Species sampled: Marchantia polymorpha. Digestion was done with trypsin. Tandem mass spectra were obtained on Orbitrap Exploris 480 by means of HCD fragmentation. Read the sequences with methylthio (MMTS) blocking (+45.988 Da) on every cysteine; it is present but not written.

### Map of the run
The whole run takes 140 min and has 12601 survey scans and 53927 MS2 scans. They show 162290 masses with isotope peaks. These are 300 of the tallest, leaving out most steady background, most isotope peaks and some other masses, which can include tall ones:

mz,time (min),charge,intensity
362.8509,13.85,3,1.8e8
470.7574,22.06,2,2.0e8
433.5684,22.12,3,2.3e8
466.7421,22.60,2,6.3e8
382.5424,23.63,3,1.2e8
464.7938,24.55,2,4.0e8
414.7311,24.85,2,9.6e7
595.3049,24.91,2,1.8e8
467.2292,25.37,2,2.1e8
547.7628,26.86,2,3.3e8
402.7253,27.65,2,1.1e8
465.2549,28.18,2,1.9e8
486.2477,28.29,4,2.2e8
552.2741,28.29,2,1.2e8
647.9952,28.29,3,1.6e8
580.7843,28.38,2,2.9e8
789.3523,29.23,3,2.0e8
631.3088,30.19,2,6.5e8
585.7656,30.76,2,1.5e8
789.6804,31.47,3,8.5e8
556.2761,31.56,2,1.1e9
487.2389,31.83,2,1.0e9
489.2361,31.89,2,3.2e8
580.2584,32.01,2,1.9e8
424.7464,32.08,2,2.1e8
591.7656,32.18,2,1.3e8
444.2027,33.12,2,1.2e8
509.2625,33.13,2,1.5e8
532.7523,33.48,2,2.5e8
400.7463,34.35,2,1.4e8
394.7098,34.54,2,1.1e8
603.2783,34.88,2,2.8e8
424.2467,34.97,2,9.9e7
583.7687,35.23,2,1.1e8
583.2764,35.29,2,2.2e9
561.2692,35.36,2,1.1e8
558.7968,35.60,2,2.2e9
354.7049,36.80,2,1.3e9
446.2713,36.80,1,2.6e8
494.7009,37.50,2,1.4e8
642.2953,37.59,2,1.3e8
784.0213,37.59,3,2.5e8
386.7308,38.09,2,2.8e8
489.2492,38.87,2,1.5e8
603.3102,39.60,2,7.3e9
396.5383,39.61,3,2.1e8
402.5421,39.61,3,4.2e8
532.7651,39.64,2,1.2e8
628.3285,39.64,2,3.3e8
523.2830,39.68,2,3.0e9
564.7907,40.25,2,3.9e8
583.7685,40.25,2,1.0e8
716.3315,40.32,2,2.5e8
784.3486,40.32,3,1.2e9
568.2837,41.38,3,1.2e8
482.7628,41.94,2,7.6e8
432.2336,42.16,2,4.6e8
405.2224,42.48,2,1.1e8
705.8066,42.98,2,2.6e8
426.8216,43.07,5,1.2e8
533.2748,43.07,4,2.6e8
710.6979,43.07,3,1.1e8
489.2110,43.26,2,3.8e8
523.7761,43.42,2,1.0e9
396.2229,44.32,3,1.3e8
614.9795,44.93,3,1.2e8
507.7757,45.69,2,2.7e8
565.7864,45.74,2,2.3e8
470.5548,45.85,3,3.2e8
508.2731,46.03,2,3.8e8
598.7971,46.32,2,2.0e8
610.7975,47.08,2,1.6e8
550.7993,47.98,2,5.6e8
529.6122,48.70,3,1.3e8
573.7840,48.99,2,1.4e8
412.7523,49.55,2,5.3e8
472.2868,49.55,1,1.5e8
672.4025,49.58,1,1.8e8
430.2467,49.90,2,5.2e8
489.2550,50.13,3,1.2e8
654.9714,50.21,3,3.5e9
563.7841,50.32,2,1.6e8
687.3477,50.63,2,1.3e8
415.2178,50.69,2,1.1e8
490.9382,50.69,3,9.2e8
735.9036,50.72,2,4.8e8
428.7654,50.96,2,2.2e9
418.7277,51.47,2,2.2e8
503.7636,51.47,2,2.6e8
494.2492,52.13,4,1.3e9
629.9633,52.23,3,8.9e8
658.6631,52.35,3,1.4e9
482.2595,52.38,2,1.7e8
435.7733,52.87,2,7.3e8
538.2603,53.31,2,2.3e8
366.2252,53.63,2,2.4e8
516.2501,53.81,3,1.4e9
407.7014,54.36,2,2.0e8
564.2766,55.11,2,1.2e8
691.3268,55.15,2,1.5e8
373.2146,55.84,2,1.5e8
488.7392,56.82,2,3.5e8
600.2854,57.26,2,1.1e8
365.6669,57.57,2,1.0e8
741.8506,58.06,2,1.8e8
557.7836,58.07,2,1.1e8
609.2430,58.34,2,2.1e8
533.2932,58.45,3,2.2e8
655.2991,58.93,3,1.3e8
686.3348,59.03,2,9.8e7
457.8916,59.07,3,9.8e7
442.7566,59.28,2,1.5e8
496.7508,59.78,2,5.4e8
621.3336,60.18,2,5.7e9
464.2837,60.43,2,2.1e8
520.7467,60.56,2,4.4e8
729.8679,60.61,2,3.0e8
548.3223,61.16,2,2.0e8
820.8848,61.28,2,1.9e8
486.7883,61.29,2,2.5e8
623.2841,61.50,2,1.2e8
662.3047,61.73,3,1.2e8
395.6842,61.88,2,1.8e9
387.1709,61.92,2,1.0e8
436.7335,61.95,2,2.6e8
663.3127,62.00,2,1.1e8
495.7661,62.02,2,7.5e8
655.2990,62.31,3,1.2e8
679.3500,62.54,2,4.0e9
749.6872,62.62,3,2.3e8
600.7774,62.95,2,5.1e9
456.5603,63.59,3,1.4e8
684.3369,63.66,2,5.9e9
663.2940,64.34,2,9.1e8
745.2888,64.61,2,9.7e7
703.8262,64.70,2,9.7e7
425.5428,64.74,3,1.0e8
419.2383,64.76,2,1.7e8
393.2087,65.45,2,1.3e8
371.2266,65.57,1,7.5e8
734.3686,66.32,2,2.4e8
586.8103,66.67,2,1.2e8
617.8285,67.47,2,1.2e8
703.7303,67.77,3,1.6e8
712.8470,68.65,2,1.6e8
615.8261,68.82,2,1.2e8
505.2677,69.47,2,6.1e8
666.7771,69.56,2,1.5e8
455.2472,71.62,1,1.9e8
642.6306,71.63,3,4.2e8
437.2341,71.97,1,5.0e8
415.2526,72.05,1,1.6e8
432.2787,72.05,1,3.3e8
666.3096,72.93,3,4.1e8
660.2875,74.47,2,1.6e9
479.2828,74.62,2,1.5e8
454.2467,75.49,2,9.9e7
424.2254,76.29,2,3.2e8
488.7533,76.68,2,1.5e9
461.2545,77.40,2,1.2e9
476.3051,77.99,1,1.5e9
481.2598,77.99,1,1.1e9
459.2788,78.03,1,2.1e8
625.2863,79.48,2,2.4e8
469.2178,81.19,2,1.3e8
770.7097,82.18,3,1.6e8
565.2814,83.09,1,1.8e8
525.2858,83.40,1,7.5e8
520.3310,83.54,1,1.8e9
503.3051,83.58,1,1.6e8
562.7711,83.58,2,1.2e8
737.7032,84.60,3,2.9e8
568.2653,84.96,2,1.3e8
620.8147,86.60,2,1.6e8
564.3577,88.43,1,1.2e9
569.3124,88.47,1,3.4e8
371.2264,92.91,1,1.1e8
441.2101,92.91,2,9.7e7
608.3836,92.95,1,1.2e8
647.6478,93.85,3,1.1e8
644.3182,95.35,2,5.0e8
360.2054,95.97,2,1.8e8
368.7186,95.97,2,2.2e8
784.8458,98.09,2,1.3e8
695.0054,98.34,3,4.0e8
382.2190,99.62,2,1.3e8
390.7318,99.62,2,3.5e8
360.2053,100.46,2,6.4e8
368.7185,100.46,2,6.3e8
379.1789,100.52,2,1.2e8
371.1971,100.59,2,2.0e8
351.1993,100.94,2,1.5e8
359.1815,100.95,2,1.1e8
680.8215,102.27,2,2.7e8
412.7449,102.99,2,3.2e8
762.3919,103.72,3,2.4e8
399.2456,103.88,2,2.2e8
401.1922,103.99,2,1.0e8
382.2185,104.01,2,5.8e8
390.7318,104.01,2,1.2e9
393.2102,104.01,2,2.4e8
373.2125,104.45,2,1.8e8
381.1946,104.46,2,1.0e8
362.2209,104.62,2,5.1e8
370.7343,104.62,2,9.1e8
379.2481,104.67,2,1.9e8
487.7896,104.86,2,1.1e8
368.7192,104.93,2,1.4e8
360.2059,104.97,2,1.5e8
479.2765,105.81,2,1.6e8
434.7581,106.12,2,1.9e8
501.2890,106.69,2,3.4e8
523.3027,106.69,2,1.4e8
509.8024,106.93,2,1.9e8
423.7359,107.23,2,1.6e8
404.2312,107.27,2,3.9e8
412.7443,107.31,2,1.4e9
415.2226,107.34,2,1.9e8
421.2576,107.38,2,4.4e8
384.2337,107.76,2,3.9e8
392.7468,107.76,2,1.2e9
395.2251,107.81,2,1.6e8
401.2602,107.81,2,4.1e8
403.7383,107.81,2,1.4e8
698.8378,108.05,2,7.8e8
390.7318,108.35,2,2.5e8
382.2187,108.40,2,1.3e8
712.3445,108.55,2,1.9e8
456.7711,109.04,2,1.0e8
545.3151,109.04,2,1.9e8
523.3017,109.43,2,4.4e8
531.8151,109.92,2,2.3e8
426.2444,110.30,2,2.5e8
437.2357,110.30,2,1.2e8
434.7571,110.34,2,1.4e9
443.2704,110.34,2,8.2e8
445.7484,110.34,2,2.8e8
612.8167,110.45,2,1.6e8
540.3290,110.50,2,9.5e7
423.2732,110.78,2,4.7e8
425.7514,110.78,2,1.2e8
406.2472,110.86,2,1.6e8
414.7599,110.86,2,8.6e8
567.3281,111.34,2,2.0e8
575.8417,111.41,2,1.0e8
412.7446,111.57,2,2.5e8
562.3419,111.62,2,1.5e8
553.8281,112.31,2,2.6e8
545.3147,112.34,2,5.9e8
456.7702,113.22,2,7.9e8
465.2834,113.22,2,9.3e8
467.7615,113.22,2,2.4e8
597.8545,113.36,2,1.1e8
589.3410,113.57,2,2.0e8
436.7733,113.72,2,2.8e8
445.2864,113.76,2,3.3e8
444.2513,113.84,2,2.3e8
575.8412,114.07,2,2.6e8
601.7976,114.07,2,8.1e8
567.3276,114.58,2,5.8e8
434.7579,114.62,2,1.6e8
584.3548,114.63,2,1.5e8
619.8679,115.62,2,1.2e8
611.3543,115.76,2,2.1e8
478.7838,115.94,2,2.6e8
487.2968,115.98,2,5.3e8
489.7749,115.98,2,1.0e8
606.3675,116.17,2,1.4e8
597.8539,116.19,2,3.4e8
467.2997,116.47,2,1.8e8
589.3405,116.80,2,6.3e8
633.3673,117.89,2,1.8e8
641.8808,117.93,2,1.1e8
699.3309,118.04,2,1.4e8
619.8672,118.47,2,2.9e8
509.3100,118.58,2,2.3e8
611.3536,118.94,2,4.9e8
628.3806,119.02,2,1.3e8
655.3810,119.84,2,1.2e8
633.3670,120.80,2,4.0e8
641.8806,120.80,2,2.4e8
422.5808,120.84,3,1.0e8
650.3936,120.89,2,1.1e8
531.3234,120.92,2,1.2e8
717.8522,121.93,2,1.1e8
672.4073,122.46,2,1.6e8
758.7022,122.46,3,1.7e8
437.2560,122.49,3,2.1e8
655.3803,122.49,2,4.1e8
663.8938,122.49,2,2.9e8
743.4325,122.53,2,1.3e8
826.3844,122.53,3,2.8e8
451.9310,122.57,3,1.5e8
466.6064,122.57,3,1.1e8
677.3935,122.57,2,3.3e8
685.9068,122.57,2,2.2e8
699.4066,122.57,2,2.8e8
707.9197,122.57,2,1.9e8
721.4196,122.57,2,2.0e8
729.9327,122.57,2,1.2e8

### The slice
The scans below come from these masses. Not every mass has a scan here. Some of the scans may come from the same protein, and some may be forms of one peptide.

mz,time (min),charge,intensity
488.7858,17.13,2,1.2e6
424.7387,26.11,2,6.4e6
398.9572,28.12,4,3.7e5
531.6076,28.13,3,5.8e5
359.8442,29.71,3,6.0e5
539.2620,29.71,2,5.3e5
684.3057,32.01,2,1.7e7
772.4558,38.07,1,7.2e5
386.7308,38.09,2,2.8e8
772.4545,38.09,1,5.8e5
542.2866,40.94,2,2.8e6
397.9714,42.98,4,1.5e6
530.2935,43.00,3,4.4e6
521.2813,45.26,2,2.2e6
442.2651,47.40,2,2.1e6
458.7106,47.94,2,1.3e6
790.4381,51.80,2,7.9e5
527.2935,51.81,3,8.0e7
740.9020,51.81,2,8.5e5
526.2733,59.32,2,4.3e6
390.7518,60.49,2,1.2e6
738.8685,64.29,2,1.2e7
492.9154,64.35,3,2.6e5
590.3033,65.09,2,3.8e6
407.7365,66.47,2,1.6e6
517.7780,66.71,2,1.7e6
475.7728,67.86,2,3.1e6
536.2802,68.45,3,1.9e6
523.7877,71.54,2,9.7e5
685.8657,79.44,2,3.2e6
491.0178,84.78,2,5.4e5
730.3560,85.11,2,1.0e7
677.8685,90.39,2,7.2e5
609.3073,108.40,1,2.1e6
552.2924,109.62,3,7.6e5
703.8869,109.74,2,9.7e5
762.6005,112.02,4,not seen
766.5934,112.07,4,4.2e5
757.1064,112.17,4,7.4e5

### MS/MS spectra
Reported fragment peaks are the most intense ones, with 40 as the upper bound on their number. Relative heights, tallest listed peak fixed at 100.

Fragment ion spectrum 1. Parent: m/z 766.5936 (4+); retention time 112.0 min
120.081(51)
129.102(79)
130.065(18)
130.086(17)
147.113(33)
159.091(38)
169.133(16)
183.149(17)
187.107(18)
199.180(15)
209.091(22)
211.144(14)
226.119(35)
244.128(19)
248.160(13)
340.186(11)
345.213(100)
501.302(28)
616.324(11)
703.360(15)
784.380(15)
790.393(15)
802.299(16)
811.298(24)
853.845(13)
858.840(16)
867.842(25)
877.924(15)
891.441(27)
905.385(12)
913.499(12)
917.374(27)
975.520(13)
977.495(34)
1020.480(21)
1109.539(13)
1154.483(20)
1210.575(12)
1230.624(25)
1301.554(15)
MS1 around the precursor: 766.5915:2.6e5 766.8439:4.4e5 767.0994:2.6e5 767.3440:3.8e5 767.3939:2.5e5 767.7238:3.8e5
Identified fragments:
147.11 → y1 +K
248.16 → y2 +T
345.21 → y3 +P
501.30 → y5 +GV
616.32 → y6 +D
703.36 → y7 +S
790.39 → y8 +S
891.44 → y9 +T
1020.48 → y10 +E
1230.62 → y12 +PL
244.13 → b2 +DK
905.39 → b9
811.30 → b14^2
867.84 → b15^2 +I
917.37 → b16^2 +V
129.10 → y1-18
130.09 → y1-17
226.12 → b2-18
802.30 → b14-18^2
858.84 → b15-18^2
183.15 → int PL-28
211.14 → int PL
340.19 → int PLE
120.08 → F immonium
159.09 → W immonium
Peptide matches:
- DKSETTGADEEFWSIVPLETSSDGVPTK with a calcium ion in place of two protons (+37.947 Da); the site is not settled (probable, 90%)

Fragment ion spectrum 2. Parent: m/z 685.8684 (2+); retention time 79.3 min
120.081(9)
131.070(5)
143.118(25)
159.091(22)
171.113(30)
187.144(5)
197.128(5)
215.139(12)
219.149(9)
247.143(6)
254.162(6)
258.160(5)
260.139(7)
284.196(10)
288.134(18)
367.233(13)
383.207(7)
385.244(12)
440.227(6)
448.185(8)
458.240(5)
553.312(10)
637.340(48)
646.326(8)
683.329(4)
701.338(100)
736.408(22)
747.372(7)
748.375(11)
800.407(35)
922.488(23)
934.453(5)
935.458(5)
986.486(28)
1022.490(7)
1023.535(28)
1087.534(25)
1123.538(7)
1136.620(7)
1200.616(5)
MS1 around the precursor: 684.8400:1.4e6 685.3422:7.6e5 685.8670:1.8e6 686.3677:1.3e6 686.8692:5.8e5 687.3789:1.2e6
Identified fragments:
448.19 → y4
701.34 → y6 +PR
800.41 → y7 +V
986.49 → y8 +W
1087.53 → y9 +T
1200.62 → y10 +I
171.11 → b2 +AV
284.20 → b3 +I
385.24 → b4 +T
637.34 → y6-64
736.41 → y7-64
922.49 → y8-64
1023.54 → y9-64
1136.62 → y10-64
367.23 → b4-18
553.31 → b5-18
143.12 → a2
187.14 → int IT-28
197.13 → int VP
215.14 → int IT
254.16 → int PR
260.14 → int TW-28
288.13 → int TW
383.21 → int WVP
159.09 → W immonium
Peptide matches:
- AVITWVPRPGQM[Oxidation] (favoured, 80%)
- AVITWVPRP[Oxidation]GQM (outside chance, 10%)
Too few site-determining ions to place the modification firmly.

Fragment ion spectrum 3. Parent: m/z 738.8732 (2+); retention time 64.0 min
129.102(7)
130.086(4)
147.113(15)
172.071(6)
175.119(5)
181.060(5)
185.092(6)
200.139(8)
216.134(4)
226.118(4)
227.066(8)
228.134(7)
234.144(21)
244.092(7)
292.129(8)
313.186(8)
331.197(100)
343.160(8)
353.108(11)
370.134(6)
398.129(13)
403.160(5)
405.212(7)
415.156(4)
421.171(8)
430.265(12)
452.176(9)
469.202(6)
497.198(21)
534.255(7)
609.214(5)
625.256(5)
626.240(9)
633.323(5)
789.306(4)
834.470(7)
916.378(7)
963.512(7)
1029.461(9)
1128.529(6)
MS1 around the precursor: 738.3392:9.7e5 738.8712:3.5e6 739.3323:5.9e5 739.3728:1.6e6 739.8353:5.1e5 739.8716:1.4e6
Identified fragments:
147.11 → y1 +K
234.14 → y2 +S
331.20 → y3 +P
430.27 → y4 +V
834.47 → y7 +YQL
963.51 → y8 +E
244.09 → b2 +QD
415.16 → b4 +GN
129.10 → y1-18
130.09 → y1-17
216.13 → y2-18
313.19 → y3-18
227.07 → b2-17
398.13 → b4-17
497.20 → b5-17
625.26 → b6-18
626.24 → b6-17
789.31 → b7-17
916.38 → b8-18
1029.46 → b9-18
1128.53 → b10-18
172.07 → int GN
185.09 → int PS
292.13 → int YQ
343.16 → int NVE
403.16 → int EYQ-18
405.21 → int YQL
421.17 → int EYQ
534.26 → int EYQL
Peptide matches:
- QDGNVEYQLVPSK (probable, 90%)

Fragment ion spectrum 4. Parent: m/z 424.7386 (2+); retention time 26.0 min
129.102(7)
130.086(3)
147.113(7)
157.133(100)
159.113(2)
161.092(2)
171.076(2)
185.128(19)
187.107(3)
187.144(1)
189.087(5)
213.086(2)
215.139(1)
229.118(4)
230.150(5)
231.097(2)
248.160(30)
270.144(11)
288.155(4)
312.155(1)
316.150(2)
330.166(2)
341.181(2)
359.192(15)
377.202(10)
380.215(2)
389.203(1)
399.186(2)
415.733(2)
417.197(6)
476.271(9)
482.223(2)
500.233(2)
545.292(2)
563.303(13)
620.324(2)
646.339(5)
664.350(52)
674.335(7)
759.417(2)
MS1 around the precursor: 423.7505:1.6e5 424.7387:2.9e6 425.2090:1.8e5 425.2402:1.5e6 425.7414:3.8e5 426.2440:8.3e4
Identified fragments:
147.11 → y1 +K
248.16 → y2 +T
377.20 → y3 +E
476.27 → y4 +V
563.30 → y5 +S
664.35 → y6 +T
185.13 → b2 +AI
129.10 → y1-18
130.09 → y1-17
230.15 → y2-18
359.19 → y3-18
545.29 → y5-18
646.34 → y6-18
759.42 → y7-18
380.22 → y7-18^2
157.13 → a2
415.73 → precursor-18^2
159.11 → int SV-28
161.09 → int TS-28
171.08 → int TS-18
187.11 → int SV
187.14 → int IT-28
189.09 → int TS
213.09 → int ET-18
215.14 → int IT
229.12 → int VE
231.10 → int ET
270.14 → int TSV-18
288.16 → int TSV
312.16 → int VET-18
316.15 → int SVE
330.17 → int VET
417.20 → int TSVE
Peptide matches:
- AITSVETK (secure, 99%)

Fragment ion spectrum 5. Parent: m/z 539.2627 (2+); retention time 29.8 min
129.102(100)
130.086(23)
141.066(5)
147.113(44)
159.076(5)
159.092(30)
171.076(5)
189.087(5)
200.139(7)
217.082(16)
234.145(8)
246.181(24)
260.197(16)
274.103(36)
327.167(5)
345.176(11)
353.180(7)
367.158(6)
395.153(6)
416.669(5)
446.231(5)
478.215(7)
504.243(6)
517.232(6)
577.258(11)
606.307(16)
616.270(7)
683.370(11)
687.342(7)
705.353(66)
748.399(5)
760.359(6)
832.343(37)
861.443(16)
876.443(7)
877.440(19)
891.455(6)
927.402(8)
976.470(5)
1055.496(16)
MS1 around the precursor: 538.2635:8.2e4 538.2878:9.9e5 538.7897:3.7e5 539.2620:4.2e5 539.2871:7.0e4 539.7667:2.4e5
Identified fragments:
147.11 → y1 +K
246.18 → y2 +V
705.35 → y6
353.18 → y6^2
861.44 → y8 +GV
976.47 → y9 +D
217.08 → b2 +TD
274.10 → b3 +G
832.34 → b8
129.10 → y1-18
130.09 → y1-17
687.34 → y6-18
189.09 → a2
Peptide matches:
- TDGVPPQDVK, carrying a sodium ion in place of a proton (+21.982 Da) at an undetermined site (probable, 90%)

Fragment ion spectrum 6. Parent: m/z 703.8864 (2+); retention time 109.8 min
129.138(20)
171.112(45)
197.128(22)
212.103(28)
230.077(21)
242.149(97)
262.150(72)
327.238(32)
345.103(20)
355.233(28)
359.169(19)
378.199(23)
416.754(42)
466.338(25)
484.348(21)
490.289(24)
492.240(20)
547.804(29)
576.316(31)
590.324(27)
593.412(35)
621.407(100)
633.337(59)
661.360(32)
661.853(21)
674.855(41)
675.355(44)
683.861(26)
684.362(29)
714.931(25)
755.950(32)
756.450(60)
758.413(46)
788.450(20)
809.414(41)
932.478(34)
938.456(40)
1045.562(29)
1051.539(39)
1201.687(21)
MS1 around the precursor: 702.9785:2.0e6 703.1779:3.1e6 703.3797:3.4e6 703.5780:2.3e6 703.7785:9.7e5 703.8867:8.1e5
Identified fragments:
378.20 → y4
492.24 → y5 +N
809.41 → y8 +GFL
938.46 → y9 +E
1051.54 → y10 +L
171.11 → b2 +LG
242.15 → b3 +A
355.23 → b4 +L
327.24 → a4
Peptide matches:
- LGALLEGFLNSSGK isolated at M+1 (secure, 99%)

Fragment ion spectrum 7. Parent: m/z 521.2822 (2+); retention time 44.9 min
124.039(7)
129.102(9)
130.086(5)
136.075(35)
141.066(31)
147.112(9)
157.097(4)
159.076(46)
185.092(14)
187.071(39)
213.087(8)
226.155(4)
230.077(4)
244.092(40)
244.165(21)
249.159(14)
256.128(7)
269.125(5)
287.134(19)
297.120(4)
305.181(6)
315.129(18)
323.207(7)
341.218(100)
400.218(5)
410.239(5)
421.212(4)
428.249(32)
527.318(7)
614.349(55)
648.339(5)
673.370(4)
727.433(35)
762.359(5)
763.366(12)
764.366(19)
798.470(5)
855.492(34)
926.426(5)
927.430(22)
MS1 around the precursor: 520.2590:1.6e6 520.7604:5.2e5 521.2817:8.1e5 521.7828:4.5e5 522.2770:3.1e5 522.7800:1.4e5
Identified fragments:
147.11 → y1 +K
244.17 → y2 +P
341.22 → y3 +P
428.25 → y4 +S
527.32 → y5 +V
614.35 → y6 +S
727.43 → y7 +I
798.47 → y8 +A
855.49 → y9 +G
187.07 → b2 +GE
244.09 → b3 +G
315.13 → b4 +A
129.10 → y1-18
130.09 → y1-17
226.16 → y2-18
323.21 → y3-18
410.24 → y4-18
297.12 → b4-18
159.08 → a2
287.13 → a4
157.10 → int SP-28
185.09 → int SP
Peptide matches:
- GEGAISVSPPK (secure, 99%)

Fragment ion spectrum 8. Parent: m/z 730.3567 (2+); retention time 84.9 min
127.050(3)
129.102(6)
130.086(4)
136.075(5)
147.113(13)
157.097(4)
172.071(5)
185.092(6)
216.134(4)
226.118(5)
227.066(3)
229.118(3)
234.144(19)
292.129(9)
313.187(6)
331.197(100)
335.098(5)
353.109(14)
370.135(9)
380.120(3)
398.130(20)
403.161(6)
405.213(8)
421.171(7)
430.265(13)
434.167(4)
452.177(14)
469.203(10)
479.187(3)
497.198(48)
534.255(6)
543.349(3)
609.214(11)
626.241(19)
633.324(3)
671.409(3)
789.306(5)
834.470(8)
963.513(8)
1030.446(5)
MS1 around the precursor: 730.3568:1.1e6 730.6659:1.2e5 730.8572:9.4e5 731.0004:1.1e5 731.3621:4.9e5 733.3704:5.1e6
Relative to scan 3, this peptide measures about 17.03 Da lighter. The peaks in common include scan 3's y1, y2, y3, y4, y7 and y8. Moved by the same mass: that scan's b2 to 227.07, b4 to 398.13.
Identified fragments:
147.11 → y1 +K
234.14 → y2 +S
331.20 → y3 +P
430.27 → y4 +V
543.35 → y5 +L
671.41 → y6 +Q
834.47 → y7 +Y
963.51 → y8 +E
227.07 → b2 +[Gln->pyro-Glu]-QD
398.13 → b4 +GN
497.20 → b5 +V
626.24 → b6 +E
789.31 → b7 +Y
1030.45 → b9 +QL
129.10 → y1-18
130.09 → y1-17
216.13 → y2-18
313.19 → y3-18
380.12 → b4-18
479.19 → b5-18
609.21 → b6-17
370.14 → a4
469.20 → a5
157.10 → int PS-28
172.07 → int GN
185.09 → int PS
229.12 → int VE
292.13 → int YQ
403.16 → int EYQ-18
405.21 → int YQL
421.17 → int EYQ
534.26 → int EYQL
136.08 → Y immonium
Peptide matches:
- [Gln->pyro-Glu]-QDGNVEYQLVPSK (secure, 99%)

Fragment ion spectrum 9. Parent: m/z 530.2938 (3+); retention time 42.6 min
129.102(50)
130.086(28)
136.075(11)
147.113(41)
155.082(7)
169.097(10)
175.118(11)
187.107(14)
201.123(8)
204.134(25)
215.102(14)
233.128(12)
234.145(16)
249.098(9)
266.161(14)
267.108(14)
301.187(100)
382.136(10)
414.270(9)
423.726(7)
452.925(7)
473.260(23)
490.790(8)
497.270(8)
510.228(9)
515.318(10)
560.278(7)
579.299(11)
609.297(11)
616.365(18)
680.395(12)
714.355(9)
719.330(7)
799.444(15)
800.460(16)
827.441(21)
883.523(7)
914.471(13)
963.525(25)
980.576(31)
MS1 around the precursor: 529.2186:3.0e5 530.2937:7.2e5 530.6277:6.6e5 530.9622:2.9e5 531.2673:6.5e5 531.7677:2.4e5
Identified fragments:
147.11 → y1 +K
204.13 → y2 +G
301.19 → y3 +P
414.27 → y4 +L
515.32 → y5 +T
616.37 → y6 +T
883.52 → y9 +PGI
980.58 → y10 +P
490.79 → y10^2
497.27 → y14^3
215.10 → b2 +VD
609.30 → b5 +EHK
129.10 → y1-18
130.09 → y1-17
579.30 → b11-18^2
187.11 → a2
155.08 → int PG
249.10 → int EH-18
266.16 → int HK
267.11 → int EH
382.14 → int DEH
510.23 → int DEHK
Peptide matches:
- VDEHKPPGITTLPGK (secure, 99%)

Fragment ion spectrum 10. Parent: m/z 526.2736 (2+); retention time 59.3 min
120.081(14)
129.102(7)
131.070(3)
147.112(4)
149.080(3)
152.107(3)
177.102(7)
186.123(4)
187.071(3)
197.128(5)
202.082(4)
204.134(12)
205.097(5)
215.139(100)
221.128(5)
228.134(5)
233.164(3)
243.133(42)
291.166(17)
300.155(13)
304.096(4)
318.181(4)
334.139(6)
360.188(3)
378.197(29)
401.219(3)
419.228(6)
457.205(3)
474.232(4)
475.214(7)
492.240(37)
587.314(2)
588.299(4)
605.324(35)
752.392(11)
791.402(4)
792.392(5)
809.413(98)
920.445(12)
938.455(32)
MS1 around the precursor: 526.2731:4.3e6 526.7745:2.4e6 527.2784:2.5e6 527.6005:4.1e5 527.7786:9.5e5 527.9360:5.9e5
Identified fragments:
147.11 → y1 +K
204.13 → y2 +G
291.17 → y3 +S
378.20 → y4 +S
492.24 → y5 +N
605.32 → y6 +L
752.39 → y7 +F
809.41 → y8 +G
938.46 → y9 +E
243.13 → b2 +LE
300.16 → b3 +G
129.10 → y1-18
186.12 → y2-18
360.19 → y4-18
474.23 → y5-18
475.21 → y5-17
587.31 → y6-18
588.30 → y6-17
791.40 → y8-18
792.39 → y8-17
920.45 → y9-18
215.14 → a2
177.10 → int GF-28
187.07 → int EG
202.08 → int NS
205.10 → int GF
228.13 → int LN
318.18 → int GFL
334.14 → int EGF
120.08 → F immonium
Peptide matches:
- LEGFLNSSGK (secure, 99%)

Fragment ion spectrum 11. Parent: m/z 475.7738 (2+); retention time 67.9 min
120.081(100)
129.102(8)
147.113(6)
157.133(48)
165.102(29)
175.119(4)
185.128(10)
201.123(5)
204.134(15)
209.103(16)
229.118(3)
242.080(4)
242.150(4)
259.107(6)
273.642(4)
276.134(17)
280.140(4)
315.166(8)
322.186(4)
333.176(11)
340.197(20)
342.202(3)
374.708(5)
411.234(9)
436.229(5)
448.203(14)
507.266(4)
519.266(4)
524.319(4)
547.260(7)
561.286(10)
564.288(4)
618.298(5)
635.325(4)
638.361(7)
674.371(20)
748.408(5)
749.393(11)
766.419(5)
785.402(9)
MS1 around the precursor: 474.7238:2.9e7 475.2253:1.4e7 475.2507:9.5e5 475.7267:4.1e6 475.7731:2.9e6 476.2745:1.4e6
Identified fragments:
340.20 → y3 +HAL
411.23 → y4 +A
524.32 → y5 +L
638.36 → y6 +N
766.42 → y7 +Q
185.13 → b2 +AL
748.41 → b7
374.71 → b7^2
322.19 → y3-18
749.39 → y7-17
157.13 → a2
280.14 → int AHA
436.23 → int NLAH
Peptide matches:
- ALQNLAHAL (secure, 99%)

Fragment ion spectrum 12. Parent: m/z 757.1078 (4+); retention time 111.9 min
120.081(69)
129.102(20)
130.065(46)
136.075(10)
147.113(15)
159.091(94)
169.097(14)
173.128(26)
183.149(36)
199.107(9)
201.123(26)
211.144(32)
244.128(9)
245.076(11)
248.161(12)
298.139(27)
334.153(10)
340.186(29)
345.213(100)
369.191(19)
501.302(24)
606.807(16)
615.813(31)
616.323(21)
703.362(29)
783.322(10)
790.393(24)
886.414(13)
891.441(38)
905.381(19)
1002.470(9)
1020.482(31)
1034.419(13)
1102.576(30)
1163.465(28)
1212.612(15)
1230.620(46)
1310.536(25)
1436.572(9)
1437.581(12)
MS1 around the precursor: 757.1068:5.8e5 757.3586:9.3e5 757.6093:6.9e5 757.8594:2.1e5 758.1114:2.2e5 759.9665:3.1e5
Against scan 1, this peptide measures about 37.94 Da lighter. Recurring here: scan 1's y3, y5, y6, y7, y8, y9, y10 and y12.
Identified fragments:
147.11 → y1 +K
248.16 → y2 +T
345.21 → y3 +P
501.30 → y5 +GV
616.32 → y6 +D
703.36 → y7 +S
790.39 → y8 +S
891.44 → y9 +T
1020.48 → y10 +E
1230.62 → y12 +PL
615.81 → y12^2
244.13 → b2 +DK
905.38 → b9
1034.42 → b10 +E
1163.47 → b11 +E
1310.54 → b12 +F
129.10 → y1-18
1002.47 → y10-18
1212.61 → y12-18
606.81 → y12-18^2
783.32 → b14-18^2
173.13 → int SI-28
183.15 → int PL-28
199.11 → int PT
201.12 → int SI
211.14 → int PL
245.08 → int DE
334.15 → int FW
340.19 → int PLE
120.08 → F immonium
159.09 → W immonium
Peptide matches:
- DKSETTGADEEFWSIVPLETSSDGVPTK (secure, 99%)

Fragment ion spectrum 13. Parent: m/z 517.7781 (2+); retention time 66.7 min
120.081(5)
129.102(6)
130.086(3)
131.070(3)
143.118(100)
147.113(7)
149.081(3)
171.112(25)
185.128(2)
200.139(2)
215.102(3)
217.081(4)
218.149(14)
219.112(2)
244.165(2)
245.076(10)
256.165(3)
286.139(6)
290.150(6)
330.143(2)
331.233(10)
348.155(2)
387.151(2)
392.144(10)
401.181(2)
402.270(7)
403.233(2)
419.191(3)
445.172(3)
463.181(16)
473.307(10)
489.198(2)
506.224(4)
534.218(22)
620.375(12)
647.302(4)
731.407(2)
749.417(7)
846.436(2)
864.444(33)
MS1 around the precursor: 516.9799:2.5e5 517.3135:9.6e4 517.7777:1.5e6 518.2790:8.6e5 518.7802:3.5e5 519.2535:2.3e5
Identified fragments:
147.11 → y1 +K
218.15 → y2 +A
331.23 → y3 +I
402.27 → y4 +A
473.31 → y5 +A
620.38 → y6 +F
749.42 → y7 +E
864.44 → y8 +D
171.11 → b2 +AV
286.14 → b3 +D
129.10 → y1-18
130.09 → y1-17
200.14 → y2-18
731.41 → y7-18
846.44 → y8-18
143.12 → a2
185.13 → int AI
215.10 → int VD
217.08 → int DE-28
219.11 → int FA
245.08 → int DE
256.17 → int AAI
290.15 → int FAA
330.14 → int EFA-18
348.16 → int EFA
392.14 → int DEF
403.23 → int FAAI
419.19 → int EFAA
463.18 → int DEFA
120.08 → F immonium
Peptide matches:
- AVDEFAAIAK (secure, 99%)

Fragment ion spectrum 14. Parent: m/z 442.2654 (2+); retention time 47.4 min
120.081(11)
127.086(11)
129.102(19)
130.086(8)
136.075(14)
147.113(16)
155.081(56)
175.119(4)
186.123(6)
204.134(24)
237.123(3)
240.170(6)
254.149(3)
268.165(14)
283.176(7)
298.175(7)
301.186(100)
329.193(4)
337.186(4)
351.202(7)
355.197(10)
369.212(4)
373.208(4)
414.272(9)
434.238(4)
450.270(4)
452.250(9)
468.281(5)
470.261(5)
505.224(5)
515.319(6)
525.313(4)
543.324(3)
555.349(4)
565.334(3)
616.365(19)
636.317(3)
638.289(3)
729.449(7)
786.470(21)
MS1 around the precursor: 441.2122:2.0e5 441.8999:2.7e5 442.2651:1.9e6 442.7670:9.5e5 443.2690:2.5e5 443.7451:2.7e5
Against scan 9, this peptide measures about 705.34 Da lighter. Shared peaks include that scan's y1, y2, y3, y4, y5 and y6.
Identified fragments:
147.11 → y1 +K
204.13 → y2 +G
301.19 → y3 +P
414.27 → y4 +L
515.32 → y5 +T
616.37 → y6 +T
729.45 → y7 +I
786.47 → y8 +G
155.08 → b2 +PG
268.17 → b3 +I
369.21 → b4 +T
470.26 → b5 +T
129.10 → y1-18
130.09 → y1-17
186.12 → y2-18
283.18 → y3-18
351.20 → b4-18
452.25 → b5-18
565.33 → b6-18
127.09 → a2
240.17 → a3
373.21 → int GITT
Peptide matches:
- PGITTLPGK (secure, 99%)

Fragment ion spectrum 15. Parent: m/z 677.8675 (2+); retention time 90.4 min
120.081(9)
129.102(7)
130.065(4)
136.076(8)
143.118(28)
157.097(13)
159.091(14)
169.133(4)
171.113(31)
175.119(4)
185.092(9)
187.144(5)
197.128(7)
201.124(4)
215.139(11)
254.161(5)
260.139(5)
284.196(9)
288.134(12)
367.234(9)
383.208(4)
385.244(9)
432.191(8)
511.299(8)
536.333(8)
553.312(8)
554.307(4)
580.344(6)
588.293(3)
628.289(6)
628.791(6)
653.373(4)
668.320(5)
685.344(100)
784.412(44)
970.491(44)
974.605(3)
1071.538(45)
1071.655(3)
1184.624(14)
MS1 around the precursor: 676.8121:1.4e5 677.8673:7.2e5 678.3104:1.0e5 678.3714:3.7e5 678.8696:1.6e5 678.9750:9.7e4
Identified fragments:
432.19 → y4
588.29 → y5 +R
685.34 → y6 +P
784.41 → y7 +V
970.49 → y8 +W
1071.54 → y9 +T
1184.62 → y10 +I
171.11 → b2 +AV
284.20 → b3 +I
385.24 → b4 +T
668.32 → y6-17
367.23 → b4-18
553.31 → b5-18
143.12 → a2
169.13 → int VP-28
187.14 → int IT-28
197.13 → int VP
215.14 → int IT
254.16 → int PR
260.14 → int TW-28
288.13 → int TW
383.21 → int WVP
159.09 → W immonium
Peptide matches:
- AVITWVPRPGQM (secure, 99%)

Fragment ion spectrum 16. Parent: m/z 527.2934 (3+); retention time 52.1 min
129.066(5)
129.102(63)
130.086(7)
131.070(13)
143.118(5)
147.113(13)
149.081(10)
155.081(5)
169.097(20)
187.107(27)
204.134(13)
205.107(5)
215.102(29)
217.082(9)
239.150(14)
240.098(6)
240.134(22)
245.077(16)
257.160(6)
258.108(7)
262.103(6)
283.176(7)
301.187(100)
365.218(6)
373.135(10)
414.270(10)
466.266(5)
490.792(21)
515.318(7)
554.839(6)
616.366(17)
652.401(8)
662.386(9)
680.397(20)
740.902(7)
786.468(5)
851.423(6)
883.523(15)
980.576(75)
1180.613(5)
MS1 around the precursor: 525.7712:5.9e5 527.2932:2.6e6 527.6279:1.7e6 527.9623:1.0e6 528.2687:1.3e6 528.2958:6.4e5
Compared with scan 14, this peptide measures about 696.34 Da heavier. The peaks in common include scan 14's y1, y2, y3, y4, y5, y6 and y8. Moved by the same mass: that scan's b2 to 851.42 (b8 here).
Identified fragments:
147.11 → y1 +K
204.13 → y2 +G
301.19 → y3 +P
414.27 → y4 +L
515.32 → y5 +T
616.37 → y6 +T
786.47 → y8 +GI
883.52 → y9 +P
980.58 → y10 +P
490.79 → y10^2
554.84 → y11^2 +K
740.90 → y14^2 +DEQ
215.10 → b2 +VD
851.42 → b8
129.10 → y1-18
130.09 → y1-17
283.18 → y3-18
187.11 → a2
155.08 → int PG
217.08 → int DE-28
240.10 → int EQ-18
245.08 → int DE
257.16 → int QK
258.11 → int EQ
365.22 → int PPGI
373.14 → int DEQ
466.27 → int PPGIT
Peptide matches:
- VDEQKPPGITTLPGK (secure, 99%)

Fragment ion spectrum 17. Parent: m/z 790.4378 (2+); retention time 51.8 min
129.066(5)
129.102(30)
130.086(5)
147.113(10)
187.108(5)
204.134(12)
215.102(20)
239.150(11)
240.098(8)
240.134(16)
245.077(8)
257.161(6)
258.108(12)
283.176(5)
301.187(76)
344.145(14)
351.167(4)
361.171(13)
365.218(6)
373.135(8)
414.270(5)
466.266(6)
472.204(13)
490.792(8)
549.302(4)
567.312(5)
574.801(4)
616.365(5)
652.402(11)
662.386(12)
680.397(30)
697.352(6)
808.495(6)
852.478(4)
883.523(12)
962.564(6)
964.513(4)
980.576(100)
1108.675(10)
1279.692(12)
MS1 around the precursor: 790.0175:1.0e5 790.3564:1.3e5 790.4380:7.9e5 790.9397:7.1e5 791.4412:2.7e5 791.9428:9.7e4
Same neutral mass as scan 16, in a different charge state and at about the same time. The peaks in common include scan 16's y1, y2, y3, y4, y6, y9, y10 and y10^2.
Identified fragments:
147.11 → y1 +K
204.13 → y2 +G
301.19 → y3 +P
414.27 → y4 +L
616.37 → y6 +TT
883.52 → y9 +PGI
980.58 → y10 +P
490.79 → y10^2
1108.68 → y11 +K
215.10 → b2 +VD
344.15 → b3 +E
472.20 → b4 +Q
697.35 → b6 +KP
964.51 → b9 +PGI
1279.69 → b12 +TTL
129.10 → y1-18
130.09 → y1-17
283.18 → y3-18
962.56 → y10-18
574.80 → b11-18^2
187.11 → a2
240.10 → int EQ-18
245.08 → int DE
257.16 → int QK
258.11 → int EQ
365.22 → int PPGI
373.14 → int DEQ
466.27 → int PPGIT
567.31 → int PPGITT
Peptide matches:
- VDEQKPPGITTLPGK (secure, 99%)

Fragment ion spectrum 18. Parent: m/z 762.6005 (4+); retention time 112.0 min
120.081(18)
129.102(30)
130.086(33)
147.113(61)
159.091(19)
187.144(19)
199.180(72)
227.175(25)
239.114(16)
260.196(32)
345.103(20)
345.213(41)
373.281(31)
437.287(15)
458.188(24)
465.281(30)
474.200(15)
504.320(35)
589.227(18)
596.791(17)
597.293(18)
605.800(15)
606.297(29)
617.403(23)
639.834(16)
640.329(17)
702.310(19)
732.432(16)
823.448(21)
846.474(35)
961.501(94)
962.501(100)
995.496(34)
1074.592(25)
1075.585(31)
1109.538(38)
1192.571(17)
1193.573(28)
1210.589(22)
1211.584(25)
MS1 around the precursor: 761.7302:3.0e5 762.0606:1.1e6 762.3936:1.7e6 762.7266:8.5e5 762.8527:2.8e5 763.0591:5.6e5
Identified fragments: no ion series assigned
Peptide matches: unknown

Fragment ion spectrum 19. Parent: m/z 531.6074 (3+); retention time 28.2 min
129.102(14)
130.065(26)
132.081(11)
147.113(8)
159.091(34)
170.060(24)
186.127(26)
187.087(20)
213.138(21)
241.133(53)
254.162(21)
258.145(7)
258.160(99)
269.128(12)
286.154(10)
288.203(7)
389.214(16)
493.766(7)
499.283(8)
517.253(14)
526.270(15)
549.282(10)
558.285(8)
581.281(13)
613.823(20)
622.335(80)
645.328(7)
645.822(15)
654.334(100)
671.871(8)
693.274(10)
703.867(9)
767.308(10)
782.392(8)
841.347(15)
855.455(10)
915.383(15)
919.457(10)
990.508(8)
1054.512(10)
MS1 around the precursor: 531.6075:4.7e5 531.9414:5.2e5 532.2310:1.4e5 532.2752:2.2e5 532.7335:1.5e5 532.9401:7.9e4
Identified fragments:
147.11 → y1 +K
389.21 → y3 +NQ
526.27 → y4 +H
1054.51 → y9
654.33 → y11^2 +PR
703.87 → y12^2 +V
286.15 → b2 +WV
129.10 → y1-18
258.15 → y2-17
990.51 → y9-64
622.34 → y11-64^2
645.82 → y11-17^2
671.87 → y12-64^2
258.16 → a2
159.09 → W immonium
Peptide matches:
- WVPRPGQM[Oxidation]VHNQK (probable, 95%)

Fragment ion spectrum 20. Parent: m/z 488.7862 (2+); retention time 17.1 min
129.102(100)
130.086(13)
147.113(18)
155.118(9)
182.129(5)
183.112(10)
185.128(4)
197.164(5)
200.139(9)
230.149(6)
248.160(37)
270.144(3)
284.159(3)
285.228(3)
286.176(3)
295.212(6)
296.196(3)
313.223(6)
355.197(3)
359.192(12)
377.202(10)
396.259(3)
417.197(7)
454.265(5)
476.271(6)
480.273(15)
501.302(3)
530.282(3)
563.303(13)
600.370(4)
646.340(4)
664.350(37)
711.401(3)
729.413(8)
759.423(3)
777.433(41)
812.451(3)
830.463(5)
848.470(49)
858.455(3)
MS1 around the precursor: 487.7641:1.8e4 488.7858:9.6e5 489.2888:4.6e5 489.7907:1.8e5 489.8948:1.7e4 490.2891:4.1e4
Against scan 4, this peptide measures about 128.10 Da heavier. The peaks in common include that scan's y1, y2, y3, y4, y5 and y6. Moved by the same mass: scan 4's b2 to 313.22 (b3 here).
Identified fragments:
147.11 → y1 +K
248.16 → y2 +T
377.20 → y3 +E
476.27 → y4 +V
563.30 → y5 +S
664.35 → y6 +T
777.43 → y7 +I
848.47 → y8 +A
200.14 → b2 +KA
313.22 → b3 +I
501.30 → b5 +TS
600.37 → b6 +V
729.41 → b7 +E
830.46 → b8 +T
129.10 → y1-18
130.09 → y1-17
230.15 → y2-18
359.19 → y3-18
646.34 → y6-18
759.42 → y7-18
182.13 → b2-18
183.11 → b2-17
295.21 → b3-18
296.20 → b3-17
396.26 → b4-18
711.40 → b7-18
812.45 → b8-18
285.23 → a3
480.27 → precursor-17^2
185.13 → int AI
286.18 → int AIT
417.20 → int TSVE
Peptide matches:
- KAITSVETK (secure, 99%)

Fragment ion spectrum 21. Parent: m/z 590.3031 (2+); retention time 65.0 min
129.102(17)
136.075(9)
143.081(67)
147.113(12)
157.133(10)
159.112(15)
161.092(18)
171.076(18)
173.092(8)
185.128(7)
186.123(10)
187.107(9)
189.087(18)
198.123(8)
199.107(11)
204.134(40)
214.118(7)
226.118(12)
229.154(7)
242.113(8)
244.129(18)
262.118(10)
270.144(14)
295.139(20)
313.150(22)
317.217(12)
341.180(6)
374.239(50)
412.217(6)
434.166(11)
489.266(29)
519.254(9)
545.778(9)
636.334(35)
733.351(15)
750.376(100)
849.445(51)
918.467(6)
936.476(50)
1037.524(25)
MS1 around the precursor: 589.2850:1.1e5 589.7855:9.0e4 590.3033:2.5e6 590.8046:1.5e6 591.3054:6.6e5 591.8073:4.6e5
Identified fragments:
147.11 → y1 +K
204.13 → y2 +G
317.22 → y3 +L
374.24 → y4 +G
489.27 → y5 +D
636.33 → y6 +F
750.38 → y7 +N
849.45 → y8 +V
936.48 → y9 +S
1037.52 → y10 +T
143.08 → b2 +AA
244.13 → b3 +T
129.10 → y1-18
186.12 → y2-18
187.11 → y2-17
733.35 → y7-17
918.47 → y9-18
545.78 → y11-18^2
226.12 → b3-18
313.15 → b4-18
412.22 → b5-18
161.09 → int TS-28
171.08 → int TS-18
173.09 → int AT
189.09 → int TS
214.12 → int VN
262.12 → int NF
434.17 → int NFDG
Peptide matches:
- AATSVNFDGLGK (secure, 99%)

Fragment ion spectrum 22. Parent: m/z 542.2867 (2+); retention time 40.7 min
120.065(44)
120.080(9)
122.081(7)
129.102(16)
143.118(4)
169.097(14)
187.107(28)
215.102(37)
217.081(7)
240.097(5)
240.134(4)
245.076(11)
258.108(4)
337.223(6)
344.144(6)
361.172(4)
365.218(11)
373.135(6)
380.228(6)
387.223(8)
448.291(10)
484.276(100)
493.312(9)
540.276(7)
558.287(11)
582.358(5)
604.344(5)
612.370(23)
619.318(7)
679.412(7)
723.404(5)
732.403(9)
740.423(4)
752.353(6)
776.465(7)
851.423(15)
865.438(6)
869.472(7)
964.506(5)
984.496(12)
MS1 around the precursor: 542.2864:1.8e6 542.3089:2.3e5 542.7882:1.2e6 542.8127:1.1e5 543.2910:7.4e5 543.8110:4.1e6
Relative to scan 16, this peptide measures about 496.30 Da lighter. Shared peaks include scan 16's b2 and b8. Moved by the same mass: scan 16's y6 to 120.07 (y1 here), y9 to 387.22 (y4 here), y10 to 484.28 (y5 here).
Identified fragments:
120.07 → y1 +T
387.22 → y4 +PGI
484.28 → y5 +P
612.37 → y6 +K
740.42 → y7 +Q
869.47 → y8 +E
984.50 → y9 +D
215.10 → b2 +VD
344.14 → b3 +E
851.42 → b8
964.51 → b9 +I
723.40 → y7-17
187.11 → a2
217.08 → int DE-28
240.10 → int EQ-18
245.08 → int DE
258.11 → int EQ
365.22 → int PPGI
373.14 → int DEQ
380.23 → int KPPG
Peptide matches:
- VDEQKPPGIT (secure, 99%)

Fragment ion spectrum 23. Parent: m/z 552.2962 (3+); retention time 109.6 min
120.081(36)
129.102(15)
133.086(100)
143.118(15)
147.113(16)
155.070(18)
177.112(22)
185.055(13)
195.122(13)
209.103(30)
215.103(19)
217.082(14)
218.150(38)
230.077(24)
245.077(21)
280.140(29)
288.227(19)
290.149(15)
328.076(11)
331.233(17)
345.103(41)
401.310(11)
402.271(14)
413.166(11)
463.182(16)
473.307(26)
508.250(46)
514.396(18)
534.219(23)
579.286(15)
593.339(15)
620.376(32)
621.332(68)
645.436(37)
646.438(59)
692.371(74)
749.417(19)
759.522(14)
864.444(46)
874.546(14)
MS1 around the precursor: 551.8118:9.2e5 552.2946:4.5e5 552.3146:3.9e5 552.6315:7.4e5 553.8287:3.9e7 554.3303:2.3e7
Relative to scan 13, the neutral mass is about 620.33 Da heavier. Recurring here: that scan's y1, y2, y3, y4, y5, y6, y7 and y8.
Identified fragments:
147.11 → y1 +K
218.15 → y2 +A
331.23 → y3 +I
402.27 → y4 +A
473.31 → y5 +A
620.38 → y6 +F
749.42 → y7 +E
864.44 → y8 +D
209.10 → b2 +AH
280.14 → b3 +A
508.25 → b5 +LD
621.33 → b6 +L
692.37 → b7 +A
129.10 → y1-18
593.34 → a6
215.10 → int VD
217.08 → int DE-28
245.08 → int DE
290.15 → int FAA
463.18 → int DEFA
120.08 → F immonium
Peptide matches:
- AHALDLAVDEFAAIAK (secure, 99%)

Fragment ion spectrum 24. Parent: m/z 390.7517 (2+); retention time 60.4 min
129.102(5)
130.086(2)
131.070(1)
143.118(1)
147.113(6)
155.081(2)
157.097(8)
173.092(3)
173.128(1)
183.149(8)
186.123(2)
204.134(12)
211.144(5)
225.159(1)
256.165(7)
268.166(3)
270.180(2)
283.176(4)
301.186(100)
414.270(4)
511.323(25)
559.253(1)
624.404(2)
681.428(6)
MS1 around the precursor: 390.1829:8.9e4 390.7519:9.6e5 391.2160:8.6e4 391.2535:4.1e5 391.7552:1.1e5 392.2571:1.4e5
Identified fragments:
147.11 → y1 +K
204.13 → y2 +G
301.19 → y3 +P
414.27 → y4 +L
511.32 → y5 +P
256.17 → y5^2
624.40 → y6 +I
681.43 → y7 +G
157.10 → b2 +VG
270.18 → b3 +I
130.09 → y1-17
186.12 → y2-18
283.18 → y3-18
129.10 → a2
155.08 → int PG
183.15 → int IP-28
211.14 → int IP
268.17 → int GIP
Peptide matches:
- VGIPLPGK (secure, 99%)

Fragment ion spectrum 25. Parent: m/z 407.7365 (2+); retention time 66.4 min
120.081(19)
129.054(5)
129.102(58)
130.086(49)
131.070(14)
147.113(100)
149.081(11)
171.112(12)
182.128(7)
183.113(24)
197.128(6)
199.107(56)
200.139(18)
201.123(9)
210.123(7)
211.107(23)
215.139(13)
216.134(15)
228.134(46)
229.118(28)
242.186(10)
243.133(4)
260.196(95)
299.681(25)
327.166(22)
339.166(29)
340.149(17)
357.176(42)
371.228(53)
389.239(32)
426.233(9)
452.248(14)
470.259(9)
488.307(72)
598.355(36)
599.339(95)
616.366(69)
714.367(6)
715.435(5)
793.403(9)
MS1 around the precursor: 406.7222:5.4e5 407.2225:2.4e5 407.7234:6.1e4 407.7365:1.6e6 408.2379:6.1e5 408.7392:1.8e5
Identified fragments:
147.11 → y1 +K
260.20 → y2 +I
389.24 → y3 +E
488.31 → y4 +V
616.37 → y5 +Q
715.44 → y6 +V
199.11 → b2 +[Acetyl]-GV
327.17 → b3 +Q
426.23 → b4 +V
129.10 → y1-18
130.09 → y1-17
242.19 → y2-18
371.23 → y3-18
598.36 → y5-18
599.34 → y5-17
299.68 → y5-18^2
171.11 → a2
200.14 → int VQ-28
201.12 → int VE-28
211.11 → int VE-18
215.14 → int EI-28
228.13 → int VQ
229.12 → int VE
243.13 → int EI
339.17 → int QVE-18
357.18 → int QVE
470.26 → int QVEI
Peptide matches:
- [Acetyl]-GVQVEIK (secure, 98%)

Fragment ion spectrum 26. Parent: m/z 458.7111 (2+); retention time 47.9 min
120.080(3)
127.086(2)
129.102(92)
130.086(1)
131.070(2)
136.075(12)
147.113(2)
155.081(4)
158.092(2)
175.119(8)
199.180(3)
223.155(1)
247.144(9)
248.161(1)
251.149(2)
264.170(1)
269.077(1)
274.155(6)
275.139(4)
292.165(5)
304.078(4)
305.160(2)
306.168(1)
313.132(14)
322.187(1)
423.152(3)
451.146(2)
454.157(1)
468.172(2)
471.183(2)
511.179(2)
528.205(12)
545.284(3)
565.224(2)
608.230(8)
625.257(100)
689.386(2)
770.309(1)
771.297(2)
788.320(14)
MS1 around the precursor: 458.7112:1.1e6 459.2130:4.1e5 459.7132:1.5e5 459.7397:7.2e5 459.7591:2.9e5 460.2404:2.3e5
Identified fragments:
175.12 → y1 +R
322.19 → y2 +F
471.18 → y3 +C
528.21 → y4 +G
625.26 → y5 +P
313.13 → y5^2
788.32 → y6 +Y
292.17 → b2 +KY
158.09 → y1-17
305.16 → y2-17
454.16 → y3-17
511.18 → y4-17
608.23 → y5-17
771.30 → y6-17
274.16 → b2-18
275.14 → b2-17
264.17 → a2
127.09 → int PG-28
155.08 → int PG
304.08 → int PGC
451.15 → int PGCF
120.08 → F immonium
136.08 → Y immonium
Peptide matches:
- KYPGCFR (secure, 99%)

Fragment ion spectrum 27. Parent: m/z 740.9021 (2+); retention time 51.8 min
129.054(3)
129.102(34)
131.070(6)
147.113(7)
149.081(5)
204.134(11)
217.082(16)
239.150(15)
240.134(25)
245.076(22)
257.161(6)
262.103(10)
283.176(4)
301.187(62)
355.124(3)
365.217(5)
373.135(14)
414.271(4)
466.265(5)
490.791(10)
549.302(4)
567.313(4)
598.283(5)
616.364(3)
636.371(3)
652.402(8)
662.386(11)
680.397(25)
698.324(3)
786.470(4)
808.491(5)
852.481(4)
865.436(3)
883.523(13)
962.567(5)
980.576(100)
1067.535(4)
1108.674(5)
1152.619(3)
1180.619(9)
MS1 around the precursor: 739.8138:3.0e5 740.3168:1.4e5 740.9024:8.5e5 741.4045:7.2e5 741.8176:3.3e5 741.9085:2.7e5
Against scan 16, the neutral mass is about 99.07 Da lighter. The two peak together, so the shorter may have broken off the longer in the ion source. Shared peaks include scan 16's y2, y3, y4, y6, y8, y9, y10 and y10^2.
Identified fragments:
147.11 → y1 +K
204.13 → y2 +G
301.19 → y3 +P
414.27 → y4 +L
616.36 → y6 +TT
786.47 → y8 +GI
883.52 → y9 +P
980.58 → y10 +P
490.79 → y10^2
1108.67 → y11 +K
245.08 → b2 +DE
373.14 → b3 +Q
598.28 → b5 +KP
865.44 → b8 +PGI
1067.54 → b10 +TT
1180.62 → b11 +L
129.10 → y1-18
283.18 → y3-18
962.57 → y10-18
355.12 → b3-18
217.08 → a2
1152.62 → a11
257.16 → int QK
365.22 → int PPGI
466.27 → int PPGIT
567.31 → int PPGITT
Peptide matches:
- DEQKPPGITTLPGK (secure, 99%)

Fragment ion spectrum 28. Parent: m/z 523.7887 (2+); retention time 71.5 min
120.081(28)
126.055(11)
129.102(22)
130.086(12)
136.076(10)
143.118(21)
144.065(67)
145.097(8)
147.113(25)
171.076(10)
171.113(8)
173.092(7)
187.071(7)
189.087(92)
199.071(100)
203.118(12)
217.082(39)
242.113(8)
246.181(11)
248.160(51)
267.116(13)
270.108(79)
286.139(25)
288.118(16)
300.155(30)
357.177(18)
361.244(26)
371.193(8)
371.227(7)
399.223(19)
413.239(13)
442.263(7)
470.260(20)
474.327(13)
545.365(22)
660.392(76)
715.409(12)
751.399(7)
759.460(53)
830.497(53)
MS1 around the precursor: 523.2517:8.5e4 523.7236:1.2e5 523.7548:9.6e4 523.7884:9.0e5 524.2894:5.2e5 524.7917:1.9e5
Identified fragments:
147.11 → y1 +K
248.16 → y2 +T
361.24 → y3 +I
474.33 → y4 +L
545.37 → y5 +A
660.39 → y6 +D
759.46 → y7 +V
830.50 → y8 +A
217.08 → b2 +DT
288.12 → b3 +A
129.10 → y1-18
130.09 → y1-17
371.23 → y7-18^2
199.07 → b2-18
270.11 → b3-18
189.09 → a2
143.12 → int AV-28
145.10 → int TA-28
171.11 → int AV
173.09 → int TA
187.07 → int DA
286.14 → int AVD
300.16 → int DAL
357.18 → int AVDA
399.22 → int VDAL
413.24 → int DALI
Peptide matches:
- DTAVDALITK (secure, 99%)

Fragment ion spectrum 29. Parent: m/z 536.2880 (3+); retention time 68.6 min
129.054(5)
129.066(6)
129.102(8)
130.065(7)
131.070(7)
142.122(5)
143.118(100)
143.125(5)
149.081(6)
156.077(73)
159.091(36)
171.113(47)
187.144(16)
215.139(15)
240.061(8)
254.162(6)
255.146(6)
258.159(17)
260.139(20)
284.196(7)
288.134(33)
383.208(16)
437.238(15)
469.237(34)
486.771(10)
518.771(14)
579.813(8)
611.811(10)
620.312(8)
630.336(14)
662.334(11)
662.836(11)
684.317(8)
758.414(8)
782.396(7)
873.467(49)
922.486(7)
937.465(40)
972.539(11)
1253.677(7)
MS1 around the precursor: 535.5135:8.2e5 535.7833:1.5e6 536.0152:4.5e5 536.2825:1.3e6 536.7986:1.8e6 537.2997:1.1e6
Against scan 15, this peptide measures about 252.12 Da heavier. The peaks in common include that scan's b2 and b3. Moved by the same mass: scan 15's y4 to 684.32 (y6 here), y6 to 937.47 (y8 here).
Identified fragments:
156.08 → y1 +H
255.15 → y2 +V
684.32 → y6
937.47 → y8 +PR
469.24 → y8^2
518.77 → y9^2 +V
611.81 → y10^2 +W
662.33 → y11^2 +T
171.11 → b2 +AV
284.20 → b3 +I
620.31 → y6-64
873.47 → y8-64
437.24 → y8-64^2
972.54 → y9-64
486.77 → y9-64^2
579.81 → y10-64^2
630.34 → y11-64^2
143.12 → a2
187.14 → int IT-28
215.14 → int IT
254.16 → int PR
260.14 → int TW-28
288.13 → int TW
383.21 → int WVP
159.09 → W immonium
662.84 → y11^2 M+1
Peptide matches:
- AVITWVPRPGQM[Oxidation]VH (probable, 90%)
- AVITWVPRP[Oxidation]GQMVH (outside chance, 5%)
Too few site-determining ions to place the modification firmly.

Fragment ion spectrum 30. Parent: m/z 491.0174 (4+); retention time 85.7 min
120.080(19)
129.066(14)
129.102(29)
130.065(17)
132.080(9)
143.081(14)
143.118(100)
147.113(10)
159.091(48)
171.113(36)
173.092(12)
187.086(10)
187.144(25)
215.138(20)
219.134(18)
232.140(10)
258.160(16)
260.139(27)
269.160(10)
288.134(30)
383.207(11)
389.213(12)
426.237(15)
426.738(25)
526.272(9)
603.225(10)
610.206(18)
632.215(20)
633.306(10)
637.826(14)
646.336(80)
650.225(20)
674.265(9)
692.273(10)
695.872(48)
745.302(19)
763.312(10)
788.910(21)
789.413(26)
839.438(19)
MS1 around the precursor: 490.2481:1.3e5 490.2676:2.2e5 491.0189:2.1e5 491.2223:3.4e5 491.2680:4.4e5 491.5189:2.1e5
Compared with scan 29, the neutral mass is about 354.20 Da heavier. Recurring here: scan 29's b2. Shifted by that mass, divided by the ion's charge: that scan's y8^2 to 646.34 (y11^2 here), y9^2 to 695.87 (y12^2 here), y10^2 to 788.91 (y13^2 here), y11^2 to 839.44 (y14^2 here).
Identified fragments:
147.11 → y1 +K
389.21 → y3 +NQ
526.27 → y4 +H
646.34 → y11^2
695.87 → y12^2 +V
788.91 → y13^2 +W
839.44 → y14^2 +T
171.11 → b2 +AV
129.10 → y1-18
637.83 → y11-17^2
143.12 → a2
187.14 → int IT-28
215.14 → int IT
260.14 → int TW-28
288.13 → int TW
383.21 → int WVP
159.09 → W immonium
789.41 → y13^2 M+1
Peptide matches:
- AVITWVPRPGQMVHNQK (secure, 99%)

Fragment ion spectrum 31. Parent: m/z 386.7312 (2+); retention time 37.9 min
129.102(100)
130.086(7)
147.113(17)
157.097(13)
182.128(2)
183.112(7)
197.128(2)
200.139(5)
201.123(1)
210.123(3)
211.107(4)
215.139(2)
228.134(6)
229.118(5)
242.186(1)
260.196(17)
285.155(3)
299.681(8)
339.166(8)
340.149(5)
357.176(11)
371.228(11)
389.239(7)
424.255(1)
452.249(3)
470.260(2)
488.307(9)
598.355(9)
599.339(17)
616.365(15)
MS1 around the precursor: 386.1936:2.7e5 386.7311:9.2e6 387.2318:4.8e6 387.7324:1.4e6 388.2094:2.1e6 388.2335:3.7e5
Compared with scan 25, this peptide measures about 42.01 Da lighter. The peaks in common include scan 25's y1, y2, y3, y4 and y5. Moved by the same mass: scan 25's b2 to 157.10, b3 to 285.16.
Identified fragments:
147.11 → y1 +K
260.20 → y2 +I
389.24 → y3 +E
488.31 → y4 +V
616.37 → y5 +Q
157.10 → b2 +GV
285.16 → b3 +Q
130.09 → y1-17
242.19 → y2-18
371.23 → y3-18
598.36 → y5-18
599.34 → y5-17
299.68 → y5-18^2
129.10 → a2
200.14 → int VQ-28
201.12 → int VE-28
211.11 → int VE-18
228.13 → int VQ
229.12 → int VE
339.17 → int QVE-18
357.18 → int QVE
470.26 → int QVEI
Peptide matches:
- GVQVEIK (secure, 98%)

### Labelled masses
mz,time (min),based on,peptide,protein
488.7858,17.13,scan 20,KAITSVETK,Uncharacterized protein (A0AAF6B2I9)
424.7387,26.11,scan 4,AITSVETK,Uncharacterized protein (A0AAF6B2I9)
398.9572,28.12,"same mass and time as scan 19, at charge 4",WVPRPGQM[Oxidation]VHNQK,Uncharacterized protein (A0AAF6B2I9)
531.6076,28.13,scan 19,WVPRPGQM[Oxidation]VHNQK,Uncharacterized protein (A0AAF6B2I9)
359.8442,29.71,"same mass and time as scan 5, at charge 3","TDGVPPQDVK plus a sodium ion in place of a proton (+21.982 Da), site not determined",Uncharacterized protein (A0AAF6B2I9)
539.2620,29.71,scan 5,"TDGVPPQDVK, carrying a sodium ion in place of a proton (+21.982 Da) at an undetermined site",Uncharacterized protein (A0AAF6B2I9)
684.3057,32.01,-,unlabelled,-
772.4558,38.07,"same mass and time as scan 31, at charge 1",GVQVEIK,Uncharacterized protein (A0AAF6B2I9)
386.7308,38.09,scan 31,GVQVEIK,Uncharacterized protein (A0AAF6B2I9)
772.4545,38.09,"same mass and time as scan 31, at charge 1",GVQVEIK,Uncharacterized protein (A0AAF6B2I9)
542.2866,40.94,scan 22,VDEQKPPGIT,Uncharacterized protein (A0AAF6B2I9)
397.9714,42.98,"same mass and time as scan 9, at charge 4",VDEHKPPGITTLPGK,Uncharacterized protein (A0AAF6B2I9)
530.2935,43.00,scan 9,VDEHKPPGITTLPGK,Uncharacterized protein (A0AAF6B2I9)
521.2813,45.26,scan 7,GEGAISVSPPK,Uncharacterized protein (A0AAF6B2I9)
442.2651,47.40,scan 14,PGITTLPGK,Uncharacterized protein (A0AAF6B2I9)
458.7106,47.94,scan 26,KYPGCFR,Uncharacterized protein (A0AAF6B2I9)
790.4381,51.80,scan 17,VDEQKPPGITTLPGK,Uncharacterized protein (A0AAF6B2I9)
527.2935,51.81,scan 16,VDEQKPPGITTLPGK,Uncharacterized protein (A0AAF6B2I9)
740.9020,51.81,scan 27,DEQKPPGITTLPGK,Uncharacterized protein (A0AAF6B2I9)
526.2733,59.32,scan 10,LEGFLNSSGK,Uncharacterized protein (A0AAF6B2I9)
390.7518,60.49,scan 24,VGIPLPGK,Uncharacterized protein (A0AAF6B2I9)
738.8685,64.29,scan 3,QDGNVEYQLVPSK,Uncharacterized protein (A0AAF6B2I9)
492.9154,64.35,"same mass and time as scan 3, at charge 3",QDGNVEYQLVPSK,Uncharacterized protein (A0AAF6B2I9)
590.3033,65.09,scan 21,AATSVNFDGLGK,Uncharacterized protein (A0AAF6B2I9)
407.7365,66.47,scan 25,[Acetyl]-GVQVEIK,Uncharacterized protein (A0AAF6B2I9)
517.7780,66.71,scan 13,AVDEFAAIAK,Uncharacterized protein (A0AAF6B2I9)
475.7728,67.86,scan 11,ALQNLAHAL,Uncharacterized protein (A0AAF6B2I9)
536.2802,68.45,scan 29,AVITWVPRPGQM[Oxidation]VH (site uncertain),Uncharacterized protein (A0AAF6B2I9)
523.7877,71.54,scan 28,DTAVDALITK,Uncharacterized protein (A0AAF6B2I9)
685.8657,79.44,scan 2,AVITWVPRPGQM[Oxidation] (site uncertain),Uncharacterized protein (A0AAF6B2I9)
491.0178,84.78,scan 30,AVITWVPRPGQMVHNQK,Uncharacterized protein (A0AAF6B2I9)
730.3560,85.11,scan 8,[Gln->pyro-Glu]-QDGNVEYQLVPSK,Uncharacterized protein (A0AAF6B2I9)
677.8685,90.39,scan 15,AVITWVPRPGQM,Uncharacterized protein (A0AAF6B2I9)
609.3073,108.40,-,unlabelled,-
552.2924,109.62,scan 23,AHALDLAVDEFAAIAK,Uncharacterized protein (A0AAF6B2I9)
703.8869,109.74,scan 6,LGALLEGFLNSSGK isolated at M+1,Uncharacterized protein (A0AAF6B2I9)
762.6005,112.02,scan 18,unlabelled,-
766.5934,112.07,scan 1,"DKSETTGADEEFWSIVPLETSSDGVPTK plus a calcium ion in place of two protons (+37.947 Da), site not determined",Uncharacterized protein (A0AAF6B2I9)
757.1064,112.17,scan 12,DKSETTGADEEFWSIVPLETSSDGVPTK,Uncharacterized protein (A0AAF6B2I9)

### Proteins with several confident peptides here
- Scans 1, 2, 3, 4, 5, 6, 7, 8, 9, 10, 11, 12, 13, 14, 15, 16, 17, 19, 20, 21, 22, 23, 24, 25, 26, 27, 28, 29, 30 and 31: 25 peptides of Uncharacterized protein (Mp_3g19350, A0AAF6B2I9). These scans cover residues 2-18, 44-71, 80-99, 159-172, 174-194, 1130-1144, 1190-1204, 1310-1321, 1469-1476, 2009-2019, 2851-2860, 3006-3014 and 3102-3118 of its 3118 residues.